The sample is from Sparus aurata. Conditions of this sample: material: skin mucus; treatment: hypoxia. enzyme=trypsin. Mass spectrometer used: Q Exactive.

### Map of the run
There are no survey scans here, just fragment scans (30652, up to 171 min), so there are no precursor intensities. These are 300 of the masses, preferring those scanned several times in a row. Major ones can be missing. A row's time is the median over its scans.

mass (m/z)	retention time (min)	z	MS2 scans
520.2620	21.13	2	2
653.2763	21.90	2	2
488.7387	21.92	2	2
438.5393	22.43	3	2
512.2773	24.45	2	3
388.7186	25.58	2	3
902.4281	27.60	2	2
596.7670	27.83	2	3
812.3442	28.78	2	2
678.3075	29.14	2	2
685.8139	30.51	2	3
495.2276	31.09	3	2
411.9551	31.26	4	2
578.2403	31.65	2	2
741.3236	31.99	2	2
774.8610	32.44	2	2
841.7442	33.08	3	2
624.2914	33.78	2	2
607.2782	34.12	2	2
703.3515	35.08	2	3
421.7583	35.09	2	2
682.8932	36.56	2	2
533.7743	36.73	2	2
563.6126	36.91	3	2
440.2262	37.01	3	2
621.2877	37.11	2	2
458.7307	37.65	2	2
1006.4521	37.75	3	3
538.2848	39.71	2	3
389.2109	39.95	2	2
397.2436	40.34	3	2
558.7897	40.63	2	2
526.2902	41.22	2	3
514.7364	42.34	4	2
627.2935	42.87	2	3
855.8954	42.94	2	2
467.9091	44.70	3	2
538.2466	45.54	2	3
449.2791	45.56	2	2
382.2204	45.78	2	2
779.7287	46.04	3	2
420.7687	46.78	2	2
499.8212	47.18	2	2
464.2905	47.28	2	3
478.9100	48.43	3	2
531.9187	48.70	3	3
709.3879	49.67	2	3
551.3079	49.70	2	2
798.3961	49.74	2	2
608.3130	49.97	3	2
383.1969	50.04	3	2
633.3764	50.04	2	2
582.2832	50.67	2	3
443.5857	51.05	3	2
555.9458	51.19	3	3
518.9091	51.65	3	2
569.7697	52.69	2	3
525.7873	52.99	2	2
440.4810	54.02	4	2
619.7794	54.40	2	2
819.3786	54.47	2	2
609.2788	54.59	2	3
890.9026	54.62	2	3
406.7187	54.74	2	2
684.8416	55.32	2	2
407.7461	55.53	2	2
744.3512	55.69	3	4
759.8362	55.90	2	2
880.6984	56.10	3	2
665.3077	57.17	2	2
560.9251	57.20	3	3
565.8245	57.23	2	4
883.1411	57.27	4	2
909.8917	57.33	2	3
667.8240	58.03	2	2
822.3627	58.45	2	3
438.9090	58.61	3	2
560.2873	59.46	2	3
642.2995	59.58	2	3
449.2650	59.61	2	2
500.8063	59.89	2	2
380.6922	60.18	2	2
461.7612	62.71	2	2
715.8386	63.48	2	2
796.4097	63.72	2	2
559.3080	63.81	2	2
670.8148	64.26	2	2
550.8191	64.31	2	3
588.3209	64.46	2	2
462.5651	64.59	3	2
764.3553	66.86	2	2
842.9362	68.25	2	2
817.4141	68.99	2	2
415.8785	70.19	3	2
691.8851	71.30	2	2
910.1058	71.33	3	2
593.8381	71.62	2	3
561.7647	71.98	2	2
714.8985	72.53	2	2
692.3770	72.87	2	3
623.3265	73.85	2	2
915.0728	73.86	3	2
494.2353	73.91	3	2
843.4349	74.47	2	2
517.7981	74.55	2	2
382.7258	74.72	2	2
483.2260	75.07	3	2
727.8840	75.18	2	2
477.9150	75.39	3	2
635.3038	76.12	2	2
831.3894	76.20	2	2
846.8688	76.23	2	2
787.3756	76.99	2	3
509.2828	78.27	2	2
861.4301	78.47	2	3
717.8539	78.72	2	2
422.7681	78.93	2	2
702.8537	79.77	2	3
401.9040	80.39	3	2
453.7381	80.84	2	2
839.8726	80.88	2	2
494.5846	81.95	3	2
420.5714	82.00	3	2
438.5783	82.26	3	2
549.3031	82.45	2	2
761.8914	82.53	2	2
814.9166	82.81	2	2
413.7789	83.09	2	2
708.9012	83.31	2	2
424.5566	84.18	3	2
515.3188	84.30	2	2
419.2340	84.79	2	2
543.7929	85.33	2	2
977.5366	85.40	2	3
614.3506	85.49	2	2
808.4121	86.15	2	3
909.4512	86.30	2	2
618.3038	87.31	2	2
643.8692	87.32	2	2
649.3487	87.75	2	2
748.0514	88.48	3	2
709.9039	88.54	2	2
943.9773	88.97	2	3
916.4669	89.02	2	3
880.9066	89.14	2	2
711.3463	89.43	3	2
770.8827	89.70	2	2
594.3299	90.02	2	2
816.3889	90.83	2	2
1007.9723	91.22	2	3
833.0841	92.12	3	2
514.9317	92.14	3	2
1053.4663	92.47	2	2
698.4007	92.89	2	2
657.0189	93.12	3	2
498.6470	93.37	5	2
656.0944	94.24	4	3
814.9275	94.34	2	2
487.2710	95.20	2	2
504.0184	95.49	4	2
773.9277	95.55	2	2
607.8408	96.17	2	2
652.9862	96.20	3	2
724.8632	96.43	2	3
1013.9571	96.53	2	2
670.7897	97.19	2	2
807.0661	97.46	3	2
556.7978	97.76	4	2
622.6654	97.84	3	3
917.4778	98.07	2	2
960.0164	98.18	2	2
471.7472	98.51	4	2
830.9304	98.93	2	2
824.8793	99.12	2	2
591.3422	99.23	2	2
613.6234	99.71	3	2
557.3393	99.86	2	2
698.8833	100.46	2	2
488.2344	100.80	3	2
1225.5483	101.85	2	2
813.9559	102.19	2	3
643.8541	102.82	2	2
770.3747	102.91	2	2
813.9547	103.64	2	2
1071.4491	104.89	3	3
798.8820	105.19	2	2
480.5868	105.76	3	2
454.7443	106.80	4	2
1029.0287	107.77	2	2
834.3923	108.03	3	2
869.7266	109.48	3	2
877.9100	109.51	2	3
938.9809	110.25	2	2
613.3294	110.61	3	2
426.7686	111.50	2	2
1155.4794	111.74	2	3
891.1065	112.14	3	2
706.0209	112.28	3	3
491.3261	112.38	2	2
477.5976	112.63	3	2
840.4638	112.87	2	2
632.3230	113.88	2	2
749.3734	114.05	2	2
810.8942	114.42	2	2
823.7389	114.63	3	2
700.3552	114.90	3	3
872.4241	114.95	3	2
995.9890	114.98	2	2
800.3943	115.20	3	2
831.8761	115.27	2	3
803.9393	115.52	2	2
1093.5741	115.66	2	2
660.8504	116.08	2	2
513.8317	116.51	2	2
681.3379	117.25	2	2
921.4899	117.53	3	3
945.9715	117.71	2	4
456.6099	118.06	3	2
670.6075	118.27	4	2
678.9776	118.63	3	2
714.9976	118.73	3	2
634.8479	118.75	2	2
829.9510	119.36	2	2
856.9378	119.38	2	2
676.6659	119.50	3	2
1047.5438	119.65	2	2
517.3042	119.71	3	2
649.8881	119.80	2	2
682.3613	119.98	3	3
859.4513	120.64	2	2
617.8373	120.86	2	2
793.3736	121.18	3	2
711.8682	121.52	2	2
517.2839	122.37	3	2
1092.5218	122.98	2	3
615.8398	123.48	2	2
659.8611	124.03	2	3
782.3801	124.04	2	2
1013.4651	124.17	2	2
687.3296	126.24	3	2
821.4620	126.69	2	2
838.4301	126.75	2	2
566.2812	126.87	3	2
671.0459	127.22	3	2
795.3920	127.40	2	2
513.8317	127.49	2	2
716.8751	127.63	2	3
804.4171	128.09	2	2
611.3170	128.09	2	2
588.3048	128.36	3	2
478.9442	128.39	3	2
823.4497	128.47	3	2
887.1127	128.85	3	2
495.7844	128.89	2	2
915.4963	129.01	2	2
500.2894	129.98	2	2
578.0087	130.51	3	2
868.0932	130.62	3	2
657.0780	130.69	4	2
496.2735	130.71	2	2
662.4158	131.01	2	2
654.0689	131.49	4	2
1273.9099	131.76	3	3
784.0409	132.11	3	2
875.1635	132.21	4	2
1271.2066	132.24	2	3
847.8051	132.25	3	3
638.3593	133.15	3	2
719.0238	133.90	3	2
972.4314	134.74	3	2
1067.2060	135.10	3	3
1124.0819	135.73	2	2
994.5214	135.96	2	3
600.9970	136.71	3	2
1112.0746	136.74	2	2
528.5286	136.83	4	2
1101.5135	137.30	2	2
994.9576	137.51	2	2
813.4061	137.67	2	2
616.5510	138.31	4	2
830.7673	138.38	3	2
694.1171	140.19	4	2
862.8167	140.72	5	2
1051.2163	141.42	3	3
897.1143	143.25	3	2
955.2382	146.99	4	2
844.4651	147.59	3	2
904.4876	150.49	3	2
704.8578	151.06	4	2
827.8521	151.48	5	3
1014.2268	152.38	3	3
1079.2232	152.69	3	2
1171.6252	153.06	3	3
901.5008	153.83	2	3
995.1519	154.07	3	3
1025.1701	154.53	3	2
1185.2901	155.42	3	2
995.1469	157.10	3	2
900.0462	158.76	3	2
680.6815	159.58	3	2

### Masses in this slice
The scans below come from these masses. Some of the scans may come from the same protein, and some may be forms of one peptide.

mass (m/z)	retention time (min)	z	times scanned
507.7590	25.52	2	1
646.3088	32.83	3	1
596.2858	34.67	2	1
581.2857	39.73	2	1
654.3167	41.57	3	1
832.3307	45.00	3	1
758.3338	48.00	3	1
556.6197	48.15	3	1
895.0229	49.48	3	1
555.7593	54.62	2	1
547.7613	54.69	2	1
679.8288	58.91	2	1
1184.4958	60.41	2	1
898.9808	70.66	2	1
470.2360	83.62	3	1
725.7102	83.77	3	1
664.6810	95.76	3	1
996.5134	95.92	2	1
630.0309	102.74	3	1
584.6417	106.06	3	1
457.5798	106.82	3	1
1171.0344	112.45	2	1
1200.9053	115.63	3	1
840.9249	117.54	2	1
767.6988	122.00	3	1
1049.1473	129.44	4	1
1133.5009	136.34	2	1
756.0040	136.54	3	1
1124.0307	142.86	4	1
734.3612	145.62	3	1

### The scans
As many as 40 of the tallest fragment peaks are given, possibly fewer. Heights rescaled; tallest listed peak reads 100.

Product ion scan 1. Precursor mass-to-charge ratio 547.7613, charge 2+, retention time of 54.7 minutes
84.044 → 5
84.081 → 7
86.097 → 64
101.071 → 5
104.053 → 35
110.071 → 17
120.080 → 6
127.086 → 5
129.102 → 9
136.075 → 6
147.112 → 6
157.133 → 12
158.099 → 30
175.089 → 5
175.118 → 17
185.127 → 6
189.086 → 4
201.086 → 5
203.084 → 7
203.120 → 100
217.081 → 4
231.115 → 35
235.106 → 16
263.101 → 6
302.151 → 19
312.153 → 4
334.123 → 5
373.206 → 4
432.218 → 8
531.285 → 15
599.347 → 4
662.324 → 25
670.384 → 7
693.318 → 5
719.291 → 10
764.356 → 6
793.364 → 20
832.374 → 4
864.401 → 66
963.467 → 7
Identified fragments:
ion	m/z
imm E-H2O	84.044
imm Q	101.071
imm M	104.053
internal AM-CO	175.089
y1	175.118
internal AM	203.084
a2	203.120
b2	231.115
b3	302.151
internal AMM	334.123
y3	432.218
y4	531.285
y5	662.324
y6	793.364
y7	864.401
y8	963.467
Candidates, best first:
1. MVAMMVQER 0.99
Protein: aldehyde dehydrogenase (NAD(+)) (ALDH7A1, A0A671URL5)

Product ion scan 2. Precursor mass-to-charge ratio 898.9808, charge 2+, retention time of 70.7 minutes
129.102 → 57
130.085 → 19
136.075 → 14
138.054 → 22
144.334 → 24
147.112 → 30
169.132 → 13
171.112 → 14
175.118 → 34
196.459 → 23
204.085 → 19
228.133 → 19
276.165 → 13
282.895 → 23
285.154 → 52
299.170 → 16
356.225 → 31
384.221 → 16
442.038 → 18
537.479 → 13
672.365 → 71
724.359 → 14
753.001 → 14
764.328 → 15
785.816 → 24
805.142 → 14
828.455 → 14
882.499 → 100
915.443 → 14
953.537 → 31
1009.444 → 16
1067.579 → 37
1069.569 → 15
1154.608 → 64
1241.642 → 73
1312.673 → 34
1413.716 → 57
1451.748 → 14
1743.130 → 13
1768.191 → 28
Identified fragments:
ion	m/z
b2	171.112
y1	175.118
y2	276.165
b3	285.154
a4	356.225
b4	384.221
y6	672.365
y8	882.499
b10	915.443
y9	953.537
y10	1067.579
y11	1154.608
y12	1241.642
y13	1312.673
y14	1413.716
Candidates, best first:
1. LGNVTASSNAPLPAEVTR 0.99
Protein: Gamma-tubulin complex component (TUBGCP2, A0A671YKP2)

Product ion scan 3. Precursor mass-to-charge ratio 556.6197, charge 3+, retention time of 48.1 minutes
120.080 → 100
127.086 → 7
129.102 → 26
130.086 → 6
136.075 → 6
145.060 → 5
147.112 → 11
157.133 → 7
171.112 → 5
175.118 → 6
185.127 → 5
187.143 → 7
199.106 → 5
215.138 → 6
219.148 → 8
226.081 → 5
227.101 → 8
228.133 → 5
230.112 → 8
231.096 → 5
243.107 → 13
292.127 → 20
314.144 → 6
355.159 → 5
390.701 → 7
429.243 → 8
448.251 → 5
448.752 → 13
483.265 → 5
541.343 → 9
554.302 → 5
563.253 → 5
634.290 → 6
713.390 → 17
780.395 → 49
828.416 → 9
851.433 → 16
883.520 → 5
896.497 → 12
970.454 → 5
Identified fragments:
ion	m/z
imm F	120.080
y1-H2O	129.102
y1-NH3	130.086
b2	145.060
y1	147.112
internal AL-CO	157.133
internal VA	171.112
internal AL	185.127
internal PE-CO	199.106
internal PE	227.101
internal LN	228.133
internal NQ	243.107
b3	292.127
internal NQA	314.144
y7^2	390.701
y4	483.265
y5	554.302
internal PEAHQ	563.253
internal PEAHQA	634.290
y7	780.395
y8	851.433
Candidates, best first:
1. SGFVALNQAPEAHQAK 0.90
Protein: ATP-dependent RNA helicase (DDX1, A0A671WIC3)

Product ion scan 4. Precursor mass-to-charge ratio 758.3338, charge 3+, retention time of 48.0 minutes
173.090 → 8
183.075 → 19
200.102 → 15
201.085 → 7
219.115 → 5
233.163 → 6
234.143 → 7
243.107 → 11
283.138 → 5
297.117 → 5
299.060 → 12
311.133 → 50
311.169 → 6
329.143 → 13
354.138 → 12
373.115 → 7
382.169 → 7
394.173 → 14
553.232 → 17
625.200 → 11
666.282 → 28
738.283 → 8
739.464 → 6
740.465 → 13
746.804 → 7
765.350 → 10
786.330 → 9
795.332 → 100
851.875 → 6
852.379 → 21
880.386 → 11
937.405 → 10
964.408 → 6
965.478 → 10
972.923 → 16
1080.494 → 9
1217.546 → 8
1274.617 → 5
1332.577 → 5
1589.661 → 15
Identified fragments:
ion	m/z
a2	173.090
b2-H2O	183.075
internal AQ	200.102
b2	201.085
y2	234.143
internal ANG	243.107
b3-H2O	311.133
b3	329.143
internal PC[Carbamidomethyl]D	373.115
b4-H2O	382.169
y3	394.173
b6-H2O	553.232
internal PC[Carbamidomethyl]DHD	625.200
y6	666.282
internal PC[Carbamidomethyl]DHDL	738.283
y13^2	746.804
y7	765.350
y14-H2O^2	786.330
y14^2	795.332
y15^2	851.875
y8	852.379
y16^2	880.386
y17^2	937.405
y18-NH3^2	964.408
y18^2	972.923
y10	1080.494
y11	1217.546
y12	1332.577
y14	1589.661
Candidates, best first:
1. EAQANGLPC[Carbamidomethyl]DHDLSVGSQC[Carbamidomethyl]SK 0.99
Protein: Fibulin-1 (FBLN1, A0A671YYH7)

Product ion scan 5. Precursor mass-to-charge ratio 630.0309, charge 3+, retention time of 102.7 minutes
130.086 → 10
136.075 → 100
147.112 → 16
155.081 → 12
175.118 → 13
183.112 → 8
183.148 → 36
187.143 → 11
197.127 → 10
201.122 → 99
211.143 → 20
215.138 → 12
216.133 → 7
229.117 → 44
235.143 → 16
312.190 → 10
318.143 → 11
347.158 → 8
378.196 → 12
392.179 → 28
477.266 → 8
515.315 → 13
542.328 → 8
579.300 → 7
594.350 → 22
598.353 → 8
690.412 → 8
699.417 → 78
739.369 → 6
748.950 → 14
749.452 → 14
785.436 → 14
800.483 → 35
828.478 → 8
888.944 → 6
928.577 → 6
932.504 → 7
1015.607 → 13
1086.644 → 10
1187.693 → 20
Identified fragments:
ion	m/z
y1-NH3	130.086
imm Y	136.075
y1	147.112
internal PI-CO	183.148
internal IT-CO	187.143
internal VP	197.127
a2	201.122
internal PI	211.143
internal IT	215.138
y2-H2O	216.133
b2	229.117
internal PIT	312.190
y4	378.196
b3	392.179
y5	477.266
y12^2	594.350
internal PITASK	598.353
y14-H2O^2	690.412
y14^2	699.417
y15^2	748.950
y15^2+i	749.452
y8	800.483
y9	928.577
y10	1015.607
y11	1086.644
y12	1187.693
Candidates, best first:
1. DLYVPITASKPIIVGSSK 0.99
Protein: Myotubularin related protein 6 (MTMR6, A0A671WC50)

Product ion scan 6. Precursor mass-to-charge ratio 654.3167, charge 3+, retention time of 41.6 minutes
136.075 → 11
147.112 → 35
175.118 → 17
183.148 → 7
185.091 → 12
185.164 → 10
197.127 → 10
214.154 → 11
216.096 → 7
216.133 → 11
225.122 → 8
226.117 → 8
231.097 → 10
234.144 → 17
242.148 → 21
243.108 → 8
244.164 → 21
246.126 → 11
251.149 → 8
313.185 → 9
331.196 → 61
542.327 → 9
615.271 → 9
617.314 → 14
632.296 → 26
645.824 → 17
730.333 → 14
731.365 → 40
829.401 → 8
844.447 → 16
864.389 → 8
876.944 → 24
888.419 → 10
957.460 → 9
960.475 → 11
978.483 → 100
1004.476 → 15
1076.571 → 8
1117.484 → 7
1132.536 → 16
Identified fragments:
ion	m/z
y1	147.112
b2	216.133
y5-NH3	615.271
y5	632.296
b7	730.333
y6	731.365
b8	829.401
y7	844.447
b10	957.460
y8	1004.476
b11	1117.484
y10	1132.536
Candidates, best first:
1. SKDPSSQVGAC[Carbamidomethyl]IVNQENK 0.90
Protein: Deoxycytidylate deaminase (DCTD, A0A671VX20)

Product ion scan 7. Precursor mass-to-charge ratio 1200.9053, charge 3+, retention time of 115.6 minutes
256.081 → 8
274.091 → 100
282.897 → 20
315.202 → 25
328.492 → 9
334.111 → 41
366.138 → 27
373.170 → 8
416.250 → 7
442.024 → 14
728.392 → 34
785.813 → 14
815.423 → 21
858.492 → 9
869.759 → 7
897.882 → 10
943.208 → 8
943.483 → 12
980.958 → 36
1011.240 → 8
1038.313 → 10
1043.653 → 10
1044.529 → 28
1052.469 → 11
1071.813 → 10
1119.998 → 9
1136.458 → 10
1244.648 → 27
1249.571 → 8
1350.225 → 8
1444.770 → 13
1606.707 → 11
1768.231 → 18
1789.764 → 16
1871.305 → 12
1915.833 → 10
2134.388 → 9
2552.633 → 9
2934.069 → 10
Identified fragments:
ion	m/z
y3	315.202
internal GLSD	373.170
y4	416.250
y7	728.392
y8	815.423
y9	943.483
y10	1044.529
b10	1052.469
y12	1244.648
b12-NH3	1249.571
y14	1444.770
Candidates, best first:
1. QLGLSDGEHDLTSDDGSTLSQSLSLTQSPQSTPAK 0.90
Protein: Adducin 3 (gamma) a (ADD3, A0A671W637)

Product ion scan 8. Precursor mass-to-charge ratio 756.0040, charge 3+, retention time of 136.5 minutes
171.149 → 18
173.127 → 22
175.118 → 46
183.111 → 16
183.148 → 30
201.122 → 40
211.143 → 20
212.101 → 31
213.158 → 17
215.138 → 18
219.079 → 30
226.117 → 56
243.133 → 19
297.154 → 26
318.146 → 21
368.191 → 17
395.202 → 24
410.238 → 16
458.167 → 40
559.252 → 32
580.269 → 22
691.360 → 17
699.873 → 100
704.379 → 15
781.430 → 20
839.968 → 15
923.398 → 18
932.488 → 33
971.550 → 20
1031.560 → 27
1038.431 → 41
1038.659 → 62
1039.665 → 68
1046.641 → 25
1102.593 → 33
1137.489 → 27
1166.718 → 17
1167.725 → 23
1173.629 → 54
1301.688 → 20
Identified fragments:
ion	m/z
y1	175.118
a2	215.138
b2	243.133
b5	559.252
y4	580.269
y7	923.398
y8	1038.431
y9	1137.489
Candidates, best first:
1. LEC[Carbamidomethyl]GVPNMDIVDDEVFEER 0.90
Protein: trypsin (LOC115589972, A0A671UGD5)

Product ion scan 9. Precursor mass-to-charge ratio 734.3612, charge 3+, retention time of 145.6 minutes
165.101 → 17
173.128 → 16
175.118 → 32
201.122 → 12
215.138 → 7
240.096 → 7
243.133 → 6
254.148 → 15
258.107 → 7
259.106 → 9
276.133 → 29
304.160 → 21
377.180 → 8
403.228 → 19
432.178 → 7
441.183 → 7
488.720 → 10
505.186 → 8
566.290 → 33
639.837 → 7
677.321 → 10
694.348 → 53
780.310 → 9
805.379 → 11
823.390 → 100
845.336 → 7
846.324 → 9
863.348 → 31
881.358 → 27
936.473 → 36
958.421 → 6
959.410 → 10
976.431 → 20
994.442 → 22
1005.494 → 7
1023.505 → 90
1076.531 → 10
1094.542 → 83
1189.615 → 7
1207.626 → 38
Identified fragments:
ion	m/z
internal SL-CO	173.128
y1	175.118
internal SL	201.122
internal TI	215.138
internal EQ-H2O	240.096
internal LE	243.133
internal EQ	258.107
b2-NH3	259.106
b2	276.133
y2	304.160
b3	377.180
y3	403.228
y4	566.290
y5-NH3	677.321
y5	694.348
b7	780.310
y6-H2O	805.379
y6	823.390
b8-H2O	863.348
b8	881.358
y7	936.473
b9-H2O	976.431
b9	994.442
y8-H2O	1005.494
y8	1023.505
y9-H2O	1076.531
y9	1094.542
y10-H2O	1189.615
y10	1207.626
Candidates, best first:
1. FQTSNSDTILASLEQYVER 0.99
Protein: Endoplasmin (HSP90B1, A0A671XH81)

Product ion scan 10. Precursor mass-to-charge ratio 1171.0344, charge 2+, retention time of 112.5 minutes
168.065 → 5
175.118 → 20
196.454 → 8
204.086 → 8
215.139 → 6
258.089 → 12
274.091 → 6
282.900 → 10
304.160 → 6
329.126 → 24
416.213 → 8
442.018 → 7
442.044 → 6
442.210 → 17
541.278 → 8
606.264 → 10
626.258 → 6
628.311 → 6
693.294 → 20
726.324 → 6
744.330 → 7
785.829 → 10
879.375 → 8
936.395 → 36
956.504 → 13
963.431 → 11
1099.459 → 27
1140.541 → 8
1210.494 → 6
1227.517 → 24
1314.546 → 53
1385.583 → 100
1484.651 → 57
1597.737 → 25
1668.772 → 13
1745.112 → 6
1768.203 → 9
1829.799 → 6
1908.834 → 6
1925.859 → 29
Identified fragments:
ion	m/z
y1	175.118
b2	215.139
internal PC[Carbamidomethyl]	258.089
y2	304.160
internal PC[Carbamidomethyl]A	329.126
b4	416.213
internal PC[Carbamidomethyl]AL	442.210
internal PC[Carbamidomethyl]ALV	541.278
y5	606.264
y6	693.294
b7-H2O	726.324
b7	744.330
y7	879.375
y8	936.395
y17^2	963.431
y9	1099.459
y10-NH3	1210.494
y10	1227.517
y11	1314.546
y12	1385.583
y13	1484.651
y14	1597.737
y15	1668.772
y17-NH3	1908.834
y17	1925.859
Candidates, best first:
1. LTNSPC[Carbamidomethyl]ALVASQYGWSGNMER 0.99
Protein: Endoplasmin (HSP90B1, A0A671XH81)

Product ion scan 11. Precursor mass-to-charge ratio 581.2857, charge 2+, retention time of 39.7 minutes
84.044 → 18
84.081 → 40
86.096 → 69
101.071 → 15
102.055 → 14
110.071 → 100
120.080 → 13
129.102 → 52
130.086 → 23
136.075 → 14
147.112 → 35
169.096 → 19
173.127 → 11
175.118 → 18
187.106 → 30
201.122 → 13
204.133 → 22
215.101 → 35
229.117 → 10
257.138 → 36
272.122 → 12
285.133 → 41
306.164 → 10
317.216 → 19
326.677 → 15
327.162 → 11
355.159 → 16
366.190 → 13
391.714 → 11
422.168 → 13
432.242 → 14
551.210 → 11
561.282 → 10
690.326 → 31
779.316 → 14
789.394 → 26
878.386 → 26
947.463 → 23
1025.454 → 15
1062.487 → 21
Identified fragments:
ion	m/z
imm E-H2O	84.044
imm K-NH3	84.081
imm L/I	86.096
imm E	102.055
y1-H2O	129.102
y1-NH3	130.086
y1	147.112
internal TV-CO	173.127
a2	187.106
internal TV	201.122
y2	204.133
b2	215.101
internal VE	229.117
b3	272.122
y3	317.216
b4-H2O	355.159
y4	432.242
y5	561.282
y6	690.326
y7	789.394
y9	947.463
y10	1062.487
Candidates, best first:
1. VDGTVEEDLGK 0.99
Protein: Endoplasmin (HSP90B1, A0A671XH81)

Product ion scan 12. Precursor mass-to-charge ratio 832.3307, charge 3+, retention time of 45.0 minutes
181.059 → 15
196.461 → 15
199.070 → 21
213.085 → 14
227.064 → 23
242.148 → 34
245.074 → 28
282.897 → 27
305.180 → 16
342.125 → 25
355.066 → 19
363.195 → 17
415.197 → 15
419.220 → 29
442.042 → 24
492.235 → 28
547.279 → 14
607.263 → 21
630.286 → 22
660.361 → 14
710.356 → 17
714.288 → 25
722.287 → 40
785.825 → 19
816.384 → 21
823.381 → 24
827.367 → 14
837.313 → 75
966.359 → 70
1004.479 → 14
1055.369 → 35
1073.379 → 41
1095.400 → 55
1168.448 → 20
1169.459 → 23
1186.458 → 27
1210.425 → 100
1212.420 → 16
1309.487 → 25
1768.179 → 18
Identified fragments:
ion	m/z
internal DP	213.085
b2-H2O	227.064
b2	245.074
internal DPE	342.125
y3	363.195
y4	492.235
y5	607.263
internal PEDKDE	714.288
y6	722.287
y7	837.313
y8	966.359
b9-H2O	1055.369
b9	1073.379
y9	1095.400
b10-H2O	1168.448
b10-H2O+i	1169.459
b10	1186.458
y10	1210.425
y11	1309.487
Candidates, best first:
1. EDDPEDKDEIVDEEDDDESTR 0.99
Protein: Endoplasmin (HSP90B1, A0A671XH81)

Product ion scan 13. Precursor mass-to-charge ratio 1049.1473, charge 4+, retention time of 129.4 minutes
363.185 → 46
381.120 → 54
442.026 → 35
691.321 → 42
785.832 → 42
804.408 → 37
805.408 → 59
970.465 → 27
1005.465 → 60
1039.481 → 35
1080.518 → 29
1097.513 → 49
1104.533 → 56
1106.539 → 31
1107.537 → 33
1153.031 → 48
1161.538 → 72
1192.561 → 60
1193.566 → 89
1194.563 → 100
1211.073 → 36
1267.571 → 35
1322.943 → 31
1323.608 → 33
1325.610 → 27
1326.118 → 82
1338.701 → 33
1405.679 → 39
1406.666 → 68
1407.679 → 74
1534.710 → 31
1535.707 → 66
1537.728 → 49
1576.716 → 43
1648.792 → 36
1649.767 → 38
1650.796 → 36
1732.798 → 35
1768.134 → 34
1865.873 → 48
Identified fragments: no ion series assigned
Candidates, best first: no peptide assigned

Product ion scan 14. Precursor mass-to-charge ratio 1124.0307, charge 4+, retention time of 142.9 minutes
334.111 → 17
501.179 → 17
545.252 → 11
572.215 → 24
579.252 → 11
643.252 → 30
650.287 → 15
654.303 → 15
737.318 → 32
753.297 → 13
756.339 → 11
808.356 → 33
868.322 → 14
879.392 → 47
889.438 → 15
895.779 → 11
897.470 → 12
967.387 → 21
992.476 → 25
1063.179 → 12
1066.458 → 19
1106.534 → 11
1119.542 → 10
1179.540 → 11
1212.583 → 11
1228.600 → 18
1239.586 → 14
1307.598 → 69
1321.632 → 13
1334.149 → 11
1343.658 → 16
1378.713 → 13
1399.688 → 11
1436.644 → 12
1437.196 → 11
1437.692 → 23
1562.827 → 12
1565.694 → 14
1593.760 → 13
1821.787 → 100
Identified fragments:
ion	m/z
y5	579.252
y6	650.287
y13^2	654.303
y7	737.318
y8	808.356
y9	879.392
y10	992.476
y13	1307.598
b23-NH3^2	1334.149
y14	1436.644
y15	1565.694
b27^2	1593.760
Candidates, best first:
1. ELENPEVPREEVLGQHRDVIDQTIMEEPSMLAASAMEGSR 0.60
Protein: RAD21 cohesin complex component a (RAD21, A0A671X6B4), if the peptide is right

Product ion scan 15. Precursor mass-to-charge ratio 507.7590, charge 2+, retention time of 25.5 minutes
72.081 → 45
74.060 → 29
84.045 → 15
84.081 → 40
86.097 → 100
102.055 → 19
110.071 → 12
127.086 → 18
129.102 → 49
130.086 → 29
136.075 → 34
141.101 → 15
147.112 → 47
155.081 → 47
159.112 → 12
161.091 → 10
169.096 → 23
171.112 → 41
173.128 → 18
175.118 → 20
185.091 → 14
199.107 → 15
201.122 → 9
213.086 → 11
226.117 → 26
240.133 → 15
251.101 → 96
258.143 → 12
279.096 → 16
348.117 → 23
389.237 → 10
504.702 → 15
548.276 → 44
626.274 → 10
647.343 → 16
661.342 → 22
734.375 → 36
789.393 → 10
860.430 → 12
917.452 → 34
Identified fragments:
ion	m/z
imm E-H2O	84.045
imm K-NH3	84.081
imm L/I	86.097
imm E	102.055
a2	127.086
y1-H2O	129.102
y1-NH3	130.086
y1	147.112
b2	155.081
b3	226.117
y2-H2O	258.143
y3	389.237
b7	626.274
y7	789.393
y8	860.430
y9	917.452
Candidates, best first:
1. PGAAEAELEK 0.98
Protein: Epoxide hydrolase 2, cytoplasmic (LOC115577027, A0A671Z0Y3)

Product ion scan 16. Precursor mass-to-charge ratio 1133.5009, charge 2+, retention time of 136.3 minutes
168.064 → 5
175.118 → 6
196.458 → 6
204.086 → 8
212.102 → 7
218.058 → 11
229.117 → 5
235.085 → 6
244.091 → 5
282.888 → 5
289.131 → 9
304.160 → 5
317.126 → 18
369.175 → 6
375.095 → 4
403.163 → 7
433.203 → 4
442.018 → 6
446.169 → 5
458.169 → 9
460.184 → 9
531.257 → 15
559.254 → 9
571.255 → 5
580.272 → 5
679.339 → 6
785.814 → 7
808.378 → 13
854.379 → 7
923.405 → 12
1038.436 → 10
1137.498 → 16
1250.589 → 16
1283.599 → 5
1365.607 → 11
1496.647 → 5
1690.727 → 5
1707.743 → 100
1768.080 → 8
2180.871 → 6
Same neutral mass as scan 8, in a different charge state and at about the same time. Recurring here: that scan's b5, y1, y4, y7, y8 and y9.
Identified fragments:
ion	m/z
y1	175.118
internal PN	212.102
internal C[Carbamidomethyl]G	218.058
internal DI	229.117
y2	304.160
internal C[Carbamidomethyl]GV	317.126
b3	403.163
y3	433.203
internal EC[Carbamidomethyl]GV	446.169
internal PNMD	458.169
b4	460.184
a5	531.257
b5	559.254
internal PNMDI	571.255
y4	580.272
y5	679.339
y6	808.378
y14^2	854.379
y7	923.405
y8	1038.436
y9	1137.498
y10	1250.589
y11	1365.607
y12	1496.647
y14-NH3	1690.727
y14	1707.743
Candidates, best first:
1. LEC[Carbamidomethyl]GVPNMDIVDDEVFEER 0.99
Protein: trypsin (LOC115589972, A0A671UGD5)

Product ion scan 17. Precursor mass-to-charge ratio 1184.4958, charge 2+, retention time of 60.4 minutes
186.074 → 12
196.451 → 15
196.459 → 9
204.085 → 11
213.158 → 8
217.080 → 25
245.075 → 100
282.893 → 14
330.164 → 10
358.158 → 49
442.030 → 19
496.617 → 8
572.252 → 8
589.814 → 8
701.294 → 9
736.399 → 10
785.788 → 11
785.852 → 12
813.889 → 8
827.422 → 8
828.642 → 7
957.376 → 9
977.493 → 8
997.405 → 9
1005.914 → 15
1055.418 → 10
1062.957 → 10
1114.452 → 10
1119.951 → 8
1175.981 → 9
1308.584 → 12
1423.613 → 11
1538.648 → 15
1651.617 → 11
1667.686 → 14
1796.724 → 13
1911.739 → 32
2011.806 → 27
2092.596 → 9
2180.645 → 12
Identified fragments:
ion	m/z
internal IV	213.158
a2	217.080
b2	245.075
a3	330.164
b3	358.158
b5	572.252
b6	701.294
y8	977.493
y17-NH3^2	997.405
y17^2	1005.914
p-NH3^2	1175.981
y11	1308.584
y12	1423.613
y13	1538.648
y14	1667.686
y15	1796.724
y16	1911.739
Candidates, best first:
1. DEIVDEEDDDESTRTDKDEL 0.45
2. DEIVDEEDDDESTRTDKDEI 0.45
These differ only by I and L, which have the same mass.
Protein: Endoplasmin (HSP90B1, A0A671XH81)

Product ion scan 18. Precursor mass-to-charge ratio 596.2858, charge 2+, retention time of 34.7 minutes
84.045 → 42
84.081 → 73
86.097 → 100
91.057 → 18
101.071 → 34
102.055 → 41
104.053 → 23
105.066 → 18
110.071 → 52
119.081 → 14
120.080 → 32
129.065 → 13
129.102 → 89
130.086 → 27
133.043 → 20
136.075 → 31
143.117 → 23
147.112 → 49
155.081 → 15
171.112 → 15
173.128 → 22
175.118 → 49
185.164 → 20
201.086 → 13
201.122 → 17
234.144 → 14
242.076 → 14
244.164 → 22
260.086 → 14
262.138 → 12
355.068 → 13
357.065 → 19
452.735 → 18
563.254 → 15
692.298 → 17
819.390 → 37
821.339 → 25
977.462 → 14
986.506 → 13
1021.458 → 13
Identified fragments:
ion	m/z
imm E-H2O	84.045
imm L/I	86.097
imm E	102.055
y1	175.118
b3-H2O	242.076
b3	260.086
y8	819.390
Candidates, best first:
1. DSGISGINEGSR 0.70
Protein: Kinase (itpka, A0A671YP25), if the peptide is right

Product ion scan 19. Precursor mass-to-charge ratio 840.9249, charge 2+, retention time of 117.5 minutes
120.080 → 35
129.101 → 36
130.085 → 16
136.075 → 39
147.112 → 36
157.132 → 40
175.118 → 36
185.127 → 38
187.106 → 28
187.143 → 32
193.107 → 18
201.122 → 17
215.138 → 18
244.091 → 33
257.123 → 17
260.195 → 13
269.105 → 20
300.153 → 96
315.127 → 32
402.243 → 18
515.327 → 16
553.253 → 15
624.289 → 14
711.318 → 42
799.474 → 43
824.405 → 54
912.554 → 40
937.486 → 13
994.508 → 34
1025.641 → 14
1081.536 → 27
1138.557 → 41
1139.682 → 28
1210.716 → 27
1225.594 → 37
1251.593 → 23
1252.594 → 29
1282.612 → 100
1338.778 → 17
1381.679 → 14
Identified fragments:
ion	m/z
imm F	120.080
a2	157.132
y1	175.118
b2	185.127
internal LS	201.122
b3	300.153
y4	553.253
y5	624.289
y6	711.318
y7	824.405
y8	937.486
y9	994.508
y10	1081.536
y11	1138.557
y12	1225.594
y13	1282.612
y14	1381.679
Candidates, best first:
1. ALDVGSGSGILSAC[Carbamidomethyl]FAR 0.99
Protein: Protein-L-isoaspartate(D-aspartate) O-methyltransferase (PCMT1, A0A671V9N5)
Probably mixed in: TLQQANLLNAVIVQR, 2+, precursor 840.99. Ions: b2 215.138, y3 402.243, y4 515.327, y7 799.474, y8 912.554, y9 1025.641, y10 1139.682, y11 1210.716, y12 1338.778

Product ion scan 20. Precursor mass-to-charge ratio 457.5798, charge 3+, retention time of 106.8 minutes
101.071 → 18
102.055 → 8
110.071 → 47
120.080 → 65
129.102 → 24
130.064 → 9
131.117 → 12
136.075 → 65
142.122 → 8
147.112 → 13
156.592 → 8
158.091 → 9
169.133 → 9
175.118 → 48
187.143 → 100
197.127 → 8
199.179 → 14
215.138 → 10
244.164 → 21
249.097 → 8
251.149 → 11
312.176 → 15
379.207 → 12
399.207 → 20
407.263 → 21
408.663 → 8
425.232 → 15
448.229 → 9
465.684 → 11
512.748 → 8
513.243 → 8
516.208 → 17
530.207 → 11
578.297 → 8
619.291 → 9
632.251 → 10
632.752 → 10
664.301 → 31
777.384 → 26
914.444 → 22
Identified fragments: no ion series assigned
Candidates, best first: no peptide assigned

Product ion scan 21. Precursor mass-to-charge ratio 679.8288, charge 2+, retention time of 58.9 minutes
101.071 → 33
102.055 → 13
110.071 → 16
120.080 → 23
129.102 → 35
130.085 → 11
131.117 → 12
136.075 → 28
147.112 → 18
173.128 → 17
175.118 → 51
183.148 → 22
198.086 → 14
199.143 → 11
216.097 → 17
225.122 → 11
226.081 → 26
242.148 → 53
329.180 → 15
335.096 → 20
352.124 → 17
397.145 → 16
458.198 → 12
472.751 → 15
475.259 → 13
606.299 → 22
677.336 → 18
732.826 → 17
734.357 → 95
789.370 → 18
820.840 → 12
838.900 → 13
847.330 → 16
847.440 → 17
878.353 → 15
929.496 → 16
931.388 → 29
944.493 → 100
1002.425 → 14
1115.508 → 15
Identified fragments:
ion	m/z
imm Q	101.071
a1	102.055
y1	175.118
a2	216.097
b2-H2O	226.081
internal LGA	242.148
b4-H2O	397.145
y9^2	472.751
y4	475.259
y5	606.299
y6	677.336
y7	734.357
y8	847.440
y9	944.493
Candidates, best first:
1. ENGNPLGAMTAQR 0.99
Protein: trypsin (LOC115589972, A0A671UGD5)

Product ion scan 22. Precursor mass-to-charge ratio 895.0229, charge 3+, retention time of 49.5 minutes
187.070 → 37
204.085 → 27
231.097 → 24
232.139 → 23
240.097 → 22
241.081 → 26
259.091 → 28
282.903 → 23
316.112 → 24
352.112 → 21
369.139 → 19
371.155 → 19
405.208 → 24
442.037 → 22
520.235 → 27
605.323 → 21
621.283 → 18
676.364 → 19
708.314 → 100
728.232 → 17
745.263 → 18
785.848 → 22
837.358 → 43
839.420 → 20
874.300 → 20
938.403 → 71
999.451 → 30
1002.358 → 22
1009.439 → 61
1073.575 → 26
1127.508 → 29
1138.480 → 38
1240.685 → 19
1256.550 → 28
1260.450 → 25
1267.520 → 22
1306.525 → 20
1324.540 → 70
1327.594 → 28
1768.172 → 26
Identified fragments:
ion	m/z
internal GE	187.070
internal TE	231.097
b2-NH3	240.097
internal EE-H2O	241.081
internal EE	259.091
internal GEE	316.112
b3-NH3	369.139
y3	405.208
y4	520.235
y5	621.283
y6	708.314
b6-NH3	728.232
b6	745.263
y7	837.358
b7	874.300
y8	938.403
b8	1002.358
y9	1009.439
y10	1138.480
b10	1260.450
y11	1267.520
y12-H2O	1306.525
y12	1324.540
Candidates, best first:
1. QQEEDDEQEEVGEEATESTDTER 0.99
Protein: Myotubularin related protein 6 (MTMR6, A0A671WC50)
Probably mixed in: AEC[Carbamidomethyl]TAEQC[Carbamidomethyl]YTLTEGR, 2+, precursor 894.88. Ions: y2 232.139, y6 676.364, y7 839.420, y8 999.451, y9 1127.508, y10 1256.550, y11 1327.594

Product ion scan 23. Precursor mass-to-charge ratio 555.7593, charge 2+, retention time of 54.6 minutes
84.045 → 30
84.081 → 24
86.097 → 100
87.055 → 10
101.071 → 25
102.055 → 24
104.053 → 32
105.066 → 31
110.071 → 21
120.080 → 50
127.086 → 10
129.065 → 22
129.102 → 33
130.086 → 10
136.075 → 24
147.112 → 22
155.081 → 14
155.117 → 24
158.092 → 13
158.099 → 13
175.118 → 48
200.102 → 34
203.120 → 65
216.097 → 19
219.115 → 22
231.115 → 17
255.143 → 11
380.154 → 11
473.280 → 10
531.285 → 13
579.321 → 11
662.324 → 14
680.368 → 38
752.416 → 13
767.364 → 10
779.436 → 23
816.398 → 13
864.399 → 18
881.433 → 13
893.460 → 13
Against scan 1, the neutral mass is about 16.00 Da heavier. Shared peaks include scan 1's b2, y1, y4 and y5.
Identified fragments:
ion	m/z
imm E-H2O	84.045
imm Q	101.071
imm E	102.055
imm M	104.053
y1-NH3	158.092
y1	175.118
a2	203.120
b2	231.115
y4	531.285
y5	662.324
y7-CH4SO	816.398
Candidates, best first:
1. MVAM[Oxidation]MVQER 0.75
2. M[Oxidation]VAMMVQER 0.20
Positional isomers that this scan does not fully resolve.
Protein: aldehyde dehydrogenase (NAD(+)) (ALDH7A1, A0A671URL5)
Probably mixed in: GAAMVTAVAYR, 2+, precursor 555.29. Ions: b2 129.065, b3 200.102, y5 579.321, y6 680.368, y7 779.436

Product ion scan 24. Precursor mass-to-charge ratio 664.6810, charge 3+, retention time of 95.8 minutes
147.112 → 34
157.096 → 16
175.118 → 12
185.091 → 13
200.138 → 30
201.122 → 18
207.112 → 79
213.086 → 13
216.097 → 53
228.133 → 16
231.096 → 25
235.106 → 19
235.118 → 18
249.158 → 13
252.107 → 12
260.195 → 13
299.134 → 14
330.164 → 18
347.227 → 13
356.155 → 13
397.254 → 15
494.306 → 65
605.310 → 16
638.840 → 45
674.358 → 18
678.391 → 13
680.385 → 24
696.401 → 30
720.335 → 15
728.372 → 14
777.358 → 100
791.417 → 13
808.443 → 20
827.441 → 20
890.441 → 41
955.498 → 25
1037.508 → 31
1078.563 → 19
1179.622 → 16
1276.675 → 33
Identified fragments:
ion	m/z
y1	147.112
a2	200.138
b2	228.133
internal ETV	330.164
y3	347.227
y5	605.310
b7-H2O	678.391
b7	696.401
y6	720.335
y7	777.358
b8	827.441
y8	890.441
b9	955.498
y9	1037.508
Candidates, best first:
1. NLKPVGSMQFLGDEETVK 0.90
Protein: Phosphoglycerate mutase (pgam1b, A0A671TEY4)

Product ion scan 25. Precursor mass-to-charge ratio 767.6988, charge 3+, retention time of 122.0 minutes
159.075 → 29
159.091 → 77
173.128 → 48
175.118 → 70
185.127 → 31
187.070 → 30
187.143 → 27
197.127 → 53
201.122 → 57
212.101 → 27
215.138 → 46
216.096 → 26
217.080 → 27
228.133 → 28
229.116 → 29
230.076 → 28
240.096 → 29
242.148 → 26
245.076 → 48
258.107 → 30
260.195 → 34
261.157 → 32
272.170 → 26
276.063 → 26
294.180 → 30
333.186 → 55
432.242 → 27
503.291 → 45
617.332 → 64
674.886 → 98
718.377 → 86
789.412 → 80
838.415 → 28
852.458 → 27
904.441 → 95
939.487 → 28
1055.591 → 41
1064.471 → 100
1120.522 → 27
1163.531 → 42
Identified fragments:
ion	m/z
y1	175.118
internal GIG	228.133
internal LAG	242.148
y3	333.186
y5	503.291
y6	617.332
y7	718.377
y8	789.412
y9	904.441
y10	1064.471
b11-H2O	1120.522
y11	1163.531
Candidates, best first:
1. GPVTYDLAGTYVC[Carbamidomethyl]DATNGIGTR 0.90
Protein: Nectin cell adhesion molecule 1 (NECTIN1, A0A671XPF7)

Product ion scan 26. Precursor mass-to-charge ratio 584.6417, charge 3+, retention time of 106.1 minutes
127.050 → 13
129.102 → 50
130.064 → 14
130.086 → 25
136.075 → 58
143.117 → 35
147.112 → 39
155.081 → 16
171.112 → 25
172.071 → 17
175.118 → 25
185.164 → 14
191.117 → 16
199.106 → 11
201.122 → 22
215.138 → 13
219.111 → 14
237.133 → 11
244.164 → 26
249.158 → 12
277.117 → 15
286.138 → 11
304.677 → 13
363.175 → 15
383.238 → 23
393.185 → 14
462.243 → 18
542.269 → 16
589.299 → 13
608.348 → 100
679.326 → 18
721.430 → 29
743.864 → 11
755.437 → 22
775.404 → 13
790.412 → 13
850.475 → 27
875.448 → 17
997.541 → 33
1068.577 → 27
Identified fragments:
ion	m/z
y1-H2O	129.102
y1-NH3	130.086
y1	147.112
b2	172.071
internal DLG	286.138
y5^2	304.677
internal PQH	363.175
y3	383.238
internal PQHV	462.243
y5	608.348
y6	721.430
y7	850.475
y8	997.541
y9	1068.577
Candidates, best first:
1. NGNDLGLAFELPQHVK 0.99
Protein: ATP-dependent RNA helicase (DDX1, A0A671WIC3)

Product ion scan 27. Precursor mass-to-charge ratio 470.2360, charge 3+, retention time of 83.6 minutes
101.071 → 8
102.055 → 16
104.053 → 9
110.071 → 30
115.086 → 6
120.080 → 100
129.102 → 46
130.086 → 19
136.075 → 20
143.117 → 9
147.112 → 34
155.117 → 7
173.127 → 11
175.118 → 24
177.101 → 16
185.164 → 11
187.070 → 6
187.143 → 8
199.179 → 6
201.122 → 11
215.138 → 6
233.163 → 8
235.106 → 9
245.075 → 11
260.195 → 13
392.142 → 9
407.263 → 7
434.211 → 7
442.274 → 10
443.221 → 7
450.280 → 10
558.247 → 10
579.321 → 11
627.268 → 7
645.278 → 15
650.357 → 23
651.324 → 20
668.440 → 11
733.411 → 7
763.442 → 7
Identified fragments:
ion	m/z
imm E	102.055
imm F	120.080
y1-H2O	129.102
y1-NH3	130.086
y1	147.112
y2	260.195
internal DEF	392.142
y3	407.263
b5	443.221
b6	558.247
b7-H2O	627.268
b7	645.278
y5	651.324
Candidates, best first:
1. KGGEADSLDEFLK 0.99
Protein: RAD21 cohesin complex component a (RAD21, A0A671X6B4)

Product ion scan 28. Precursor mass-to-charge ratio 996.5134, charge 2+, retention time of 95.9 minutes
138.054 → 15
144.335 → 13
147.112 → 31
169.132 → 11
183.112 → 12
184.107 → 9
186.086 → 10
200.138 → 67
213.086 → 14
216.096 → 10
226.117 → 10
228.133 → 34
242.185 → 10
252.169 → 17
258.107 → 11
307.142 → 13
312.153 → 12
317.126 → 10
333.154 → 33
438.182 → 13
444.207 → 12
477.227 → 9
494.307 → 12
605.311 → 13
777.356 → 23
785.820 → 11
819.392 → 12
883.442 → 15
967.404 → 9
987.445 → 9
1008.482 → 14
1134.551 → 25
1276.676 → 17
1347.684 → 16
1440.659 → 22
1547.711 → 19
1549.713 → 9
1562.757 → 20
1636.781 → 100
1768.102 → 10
Same neutral mass as scan 24, at another charge and at about the same time. Recurring here: that scan's b2, y1, y5 and y7.
Identified fragments:
ion	m/z
y1	147.112
a2	200.138
b2	228.133
y5	605.311
y7	777.356
y13	1440.659
y15	1636.781
Candidates, best first:
1. NLKPVGSMQFLGDEETVK 0.90
Protein: Phosphoglycerate mutase (pgam1b, A0A671TEY4)
Probably mixed in: NAFVSQNVSSLQELGGSEK, 2+, precursor 997.50. Ions: b2 186.086, b3 333.154, y5 477.227, y11 1134.551, y15 1562.757

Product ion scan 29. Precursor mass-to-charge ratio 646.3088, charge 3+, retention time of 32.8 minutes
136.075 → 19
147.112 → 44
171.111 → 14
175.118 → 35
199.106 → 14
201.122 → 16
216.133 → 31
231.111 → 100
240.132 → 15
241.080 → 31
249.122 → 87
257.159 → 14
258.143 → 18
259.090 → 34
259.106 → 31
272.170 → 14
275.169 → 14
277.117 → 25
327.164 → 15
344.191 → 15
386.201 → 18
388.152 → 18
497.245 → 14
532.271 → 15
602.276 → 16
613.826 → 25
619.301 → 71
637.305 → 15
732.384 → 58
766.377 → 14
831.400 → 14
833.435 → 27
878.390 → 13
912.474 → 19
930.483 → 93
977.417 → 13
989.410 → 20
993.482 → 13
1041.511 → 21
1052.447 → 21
Identified fragments:
ion	m/z
y1	147.112
internal PT-CO	171.111
internal PT	199.106
internal LS	201.122
internal SK	216.133
internal EE-H2O	241.080
a2	249.122
y2-H2O	257.159
y2-NH3	258.143
internal EE	259.090
b2-H2O	259.106
y2	275.169
b2	277.117
internal QPT	327.164
internal SKQ	344.191
y3-NH3	386.201
b3-H2O	388.152
y4	532.271
y5-NH3	602.276
y5	619.301
y6	732.384
y13^2	766.377
y7	833.435
y8-H2O	912.474
y8	930.483
b8-H2O	989.410
y9-NH3	1041.511
Candidates, best first:
1. EFEEESKQPTLSEQQK 0.99
Protein: Metastasis associated 1 family, member 2 (MTA2, A0A671XI21)

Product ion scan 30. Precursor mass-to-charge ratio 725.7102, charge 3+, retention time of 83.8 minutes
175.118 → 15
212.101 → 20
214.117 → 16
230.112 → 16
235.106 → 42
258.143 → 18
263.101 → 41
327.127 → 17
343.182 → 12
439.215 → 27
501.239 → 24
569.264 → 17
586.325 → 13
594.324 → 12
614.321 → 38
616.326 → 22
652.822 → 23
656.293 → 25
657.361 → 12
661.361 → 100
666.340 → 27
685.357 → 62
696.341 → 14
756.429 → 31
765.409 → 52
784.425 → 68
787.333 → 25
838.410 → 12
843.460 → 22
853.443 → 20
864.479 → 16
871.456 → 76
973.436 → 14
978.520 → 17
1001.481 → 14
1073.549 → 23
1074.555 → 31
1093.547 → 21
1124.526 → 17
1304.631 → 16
Identified fragments: no ion series assigned
Candidates, best first: unidentified

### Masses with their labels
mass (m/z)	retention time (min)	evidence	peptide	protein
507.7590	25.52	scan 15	PGAAEAELEK	Epoxide hydrolase 2, cytoplasmic (A0A671Z0Y3)
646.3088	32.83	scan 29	EFEEESKQPTLSEQQK	MTA2
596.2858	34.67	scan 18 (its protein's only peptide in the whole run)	DSGISGINEGSR (uncertain)	itpka, if the peptide is right (rests on one peptide)
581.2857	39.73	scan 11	VDGTVEEDLGK	HSP90B1
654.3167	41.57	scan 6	SKDPSSQVGAC[Carbamidomethyl]IVNQENK	DCTD
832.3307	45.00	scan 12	EDDPEDKDEIVDEEDDDESTR	HSP90B1
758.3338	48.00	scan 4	EAQANGLPC[Carbamidomethyl]DHDLSVGSQC[Carbamidomethyl]SK	FBLN1
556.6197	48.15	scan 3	SGFVALNQAPEAHQAK	DDX1
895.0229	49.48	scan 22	QQEEDDEQEEVGEEATESTDTER	MTMR6
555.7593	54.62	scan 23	MVAM[Oxidation]MVQER (site uncertain)	ALDH7A1
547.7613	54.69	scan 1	MVAMMVQER	ALDH7A1
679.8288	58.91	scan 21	ENGNPLGAMTAQR	trypsin (A0A671UGD5)
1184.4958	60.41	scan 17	DEIVDEEDDDESTRTDKDEL (I or L uncertain)	HSP90B1
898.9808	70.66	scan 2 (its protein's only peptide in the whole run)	LGNVTASSNAPLPAEVTR	TUBGCP2 (rests on one peptide)
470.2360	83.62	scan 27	KGGEADSLDEFLK	RAD21
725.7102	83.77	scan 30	unlabelled	-
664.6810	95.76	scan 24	NLKPVGSMQFLGDEETVK	pgam1b
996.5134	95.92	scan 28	NLKPVGSMQFLGDEETVK	pgam1b
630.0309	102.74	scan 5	DLYVPITASKPIIVGSSK	MTMR6
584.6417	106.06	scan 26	NGNDLGLAFELPQHVK	DDX1
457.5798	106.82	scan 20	unlabelled	-
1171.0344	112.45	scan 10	LTNSPC[Carbamidomethyl]ALVASQYGWSGNMER	HSP90B1
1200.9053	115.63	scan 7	QLGLSDGEHDLTSDDGSTLSQSLSLTQSPQSTPAK	ADD3
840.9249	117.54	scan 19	ALDVGSGSGILSAC[Carbamidomethyl]FAR	PCMT1
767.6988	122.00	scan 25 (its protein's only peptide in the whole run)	GPVTYDLAGTYVC[Carbamidomethyl]DATNGIGTR	NECTIN1 (rests on one peptide)
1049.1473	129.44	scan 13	unlabelled	-
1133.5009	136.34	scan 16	LEC[Carbamidomethyl]GVPNMDIVDDEVFEER	trypsin (A0A671UGD5)
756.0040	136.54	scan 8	LEC[Carbamidomethyl]GVPNMDIVDDEVFEER	trypsin (A0A671UGD5)
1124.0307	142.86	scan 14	ELENPEVPREEVLGQHRDVIDQTIMEEPSMLAASAMEGSR (uncertain)	RAD21, if the peptide is right
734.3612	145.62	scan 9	FQTSNSDTILASLEQYVER	HSP90B1

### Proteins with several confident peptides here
- Scans 3 and 26: 2 peptides of ATP-dependent RNA helicase (DDX1, A0A671WIC3). These scans cover residues 208-223 and 253-268 of its 740 residues.
- Scans 5 and 22: 2 peptides of Myotubularin related protein 6 (MTMR6, A0A671WC50). These scans cover residues 174-191 and 600-622 of its 667 residues.
- Scans 8, 16 and 21: 2 peptides of trypsin (LOC115589972, A0A671UGD5). These scans cover residues 296-308 and 468-486 of its 738 residues.
- Scans 9, 10, 11, 12 and 17: 5 peptides of Endoplasmin (HSP90B1, A0A671XH81). These scans cover residues 27-37, 517-535, 645-665 and 781-807 of its 840 residues.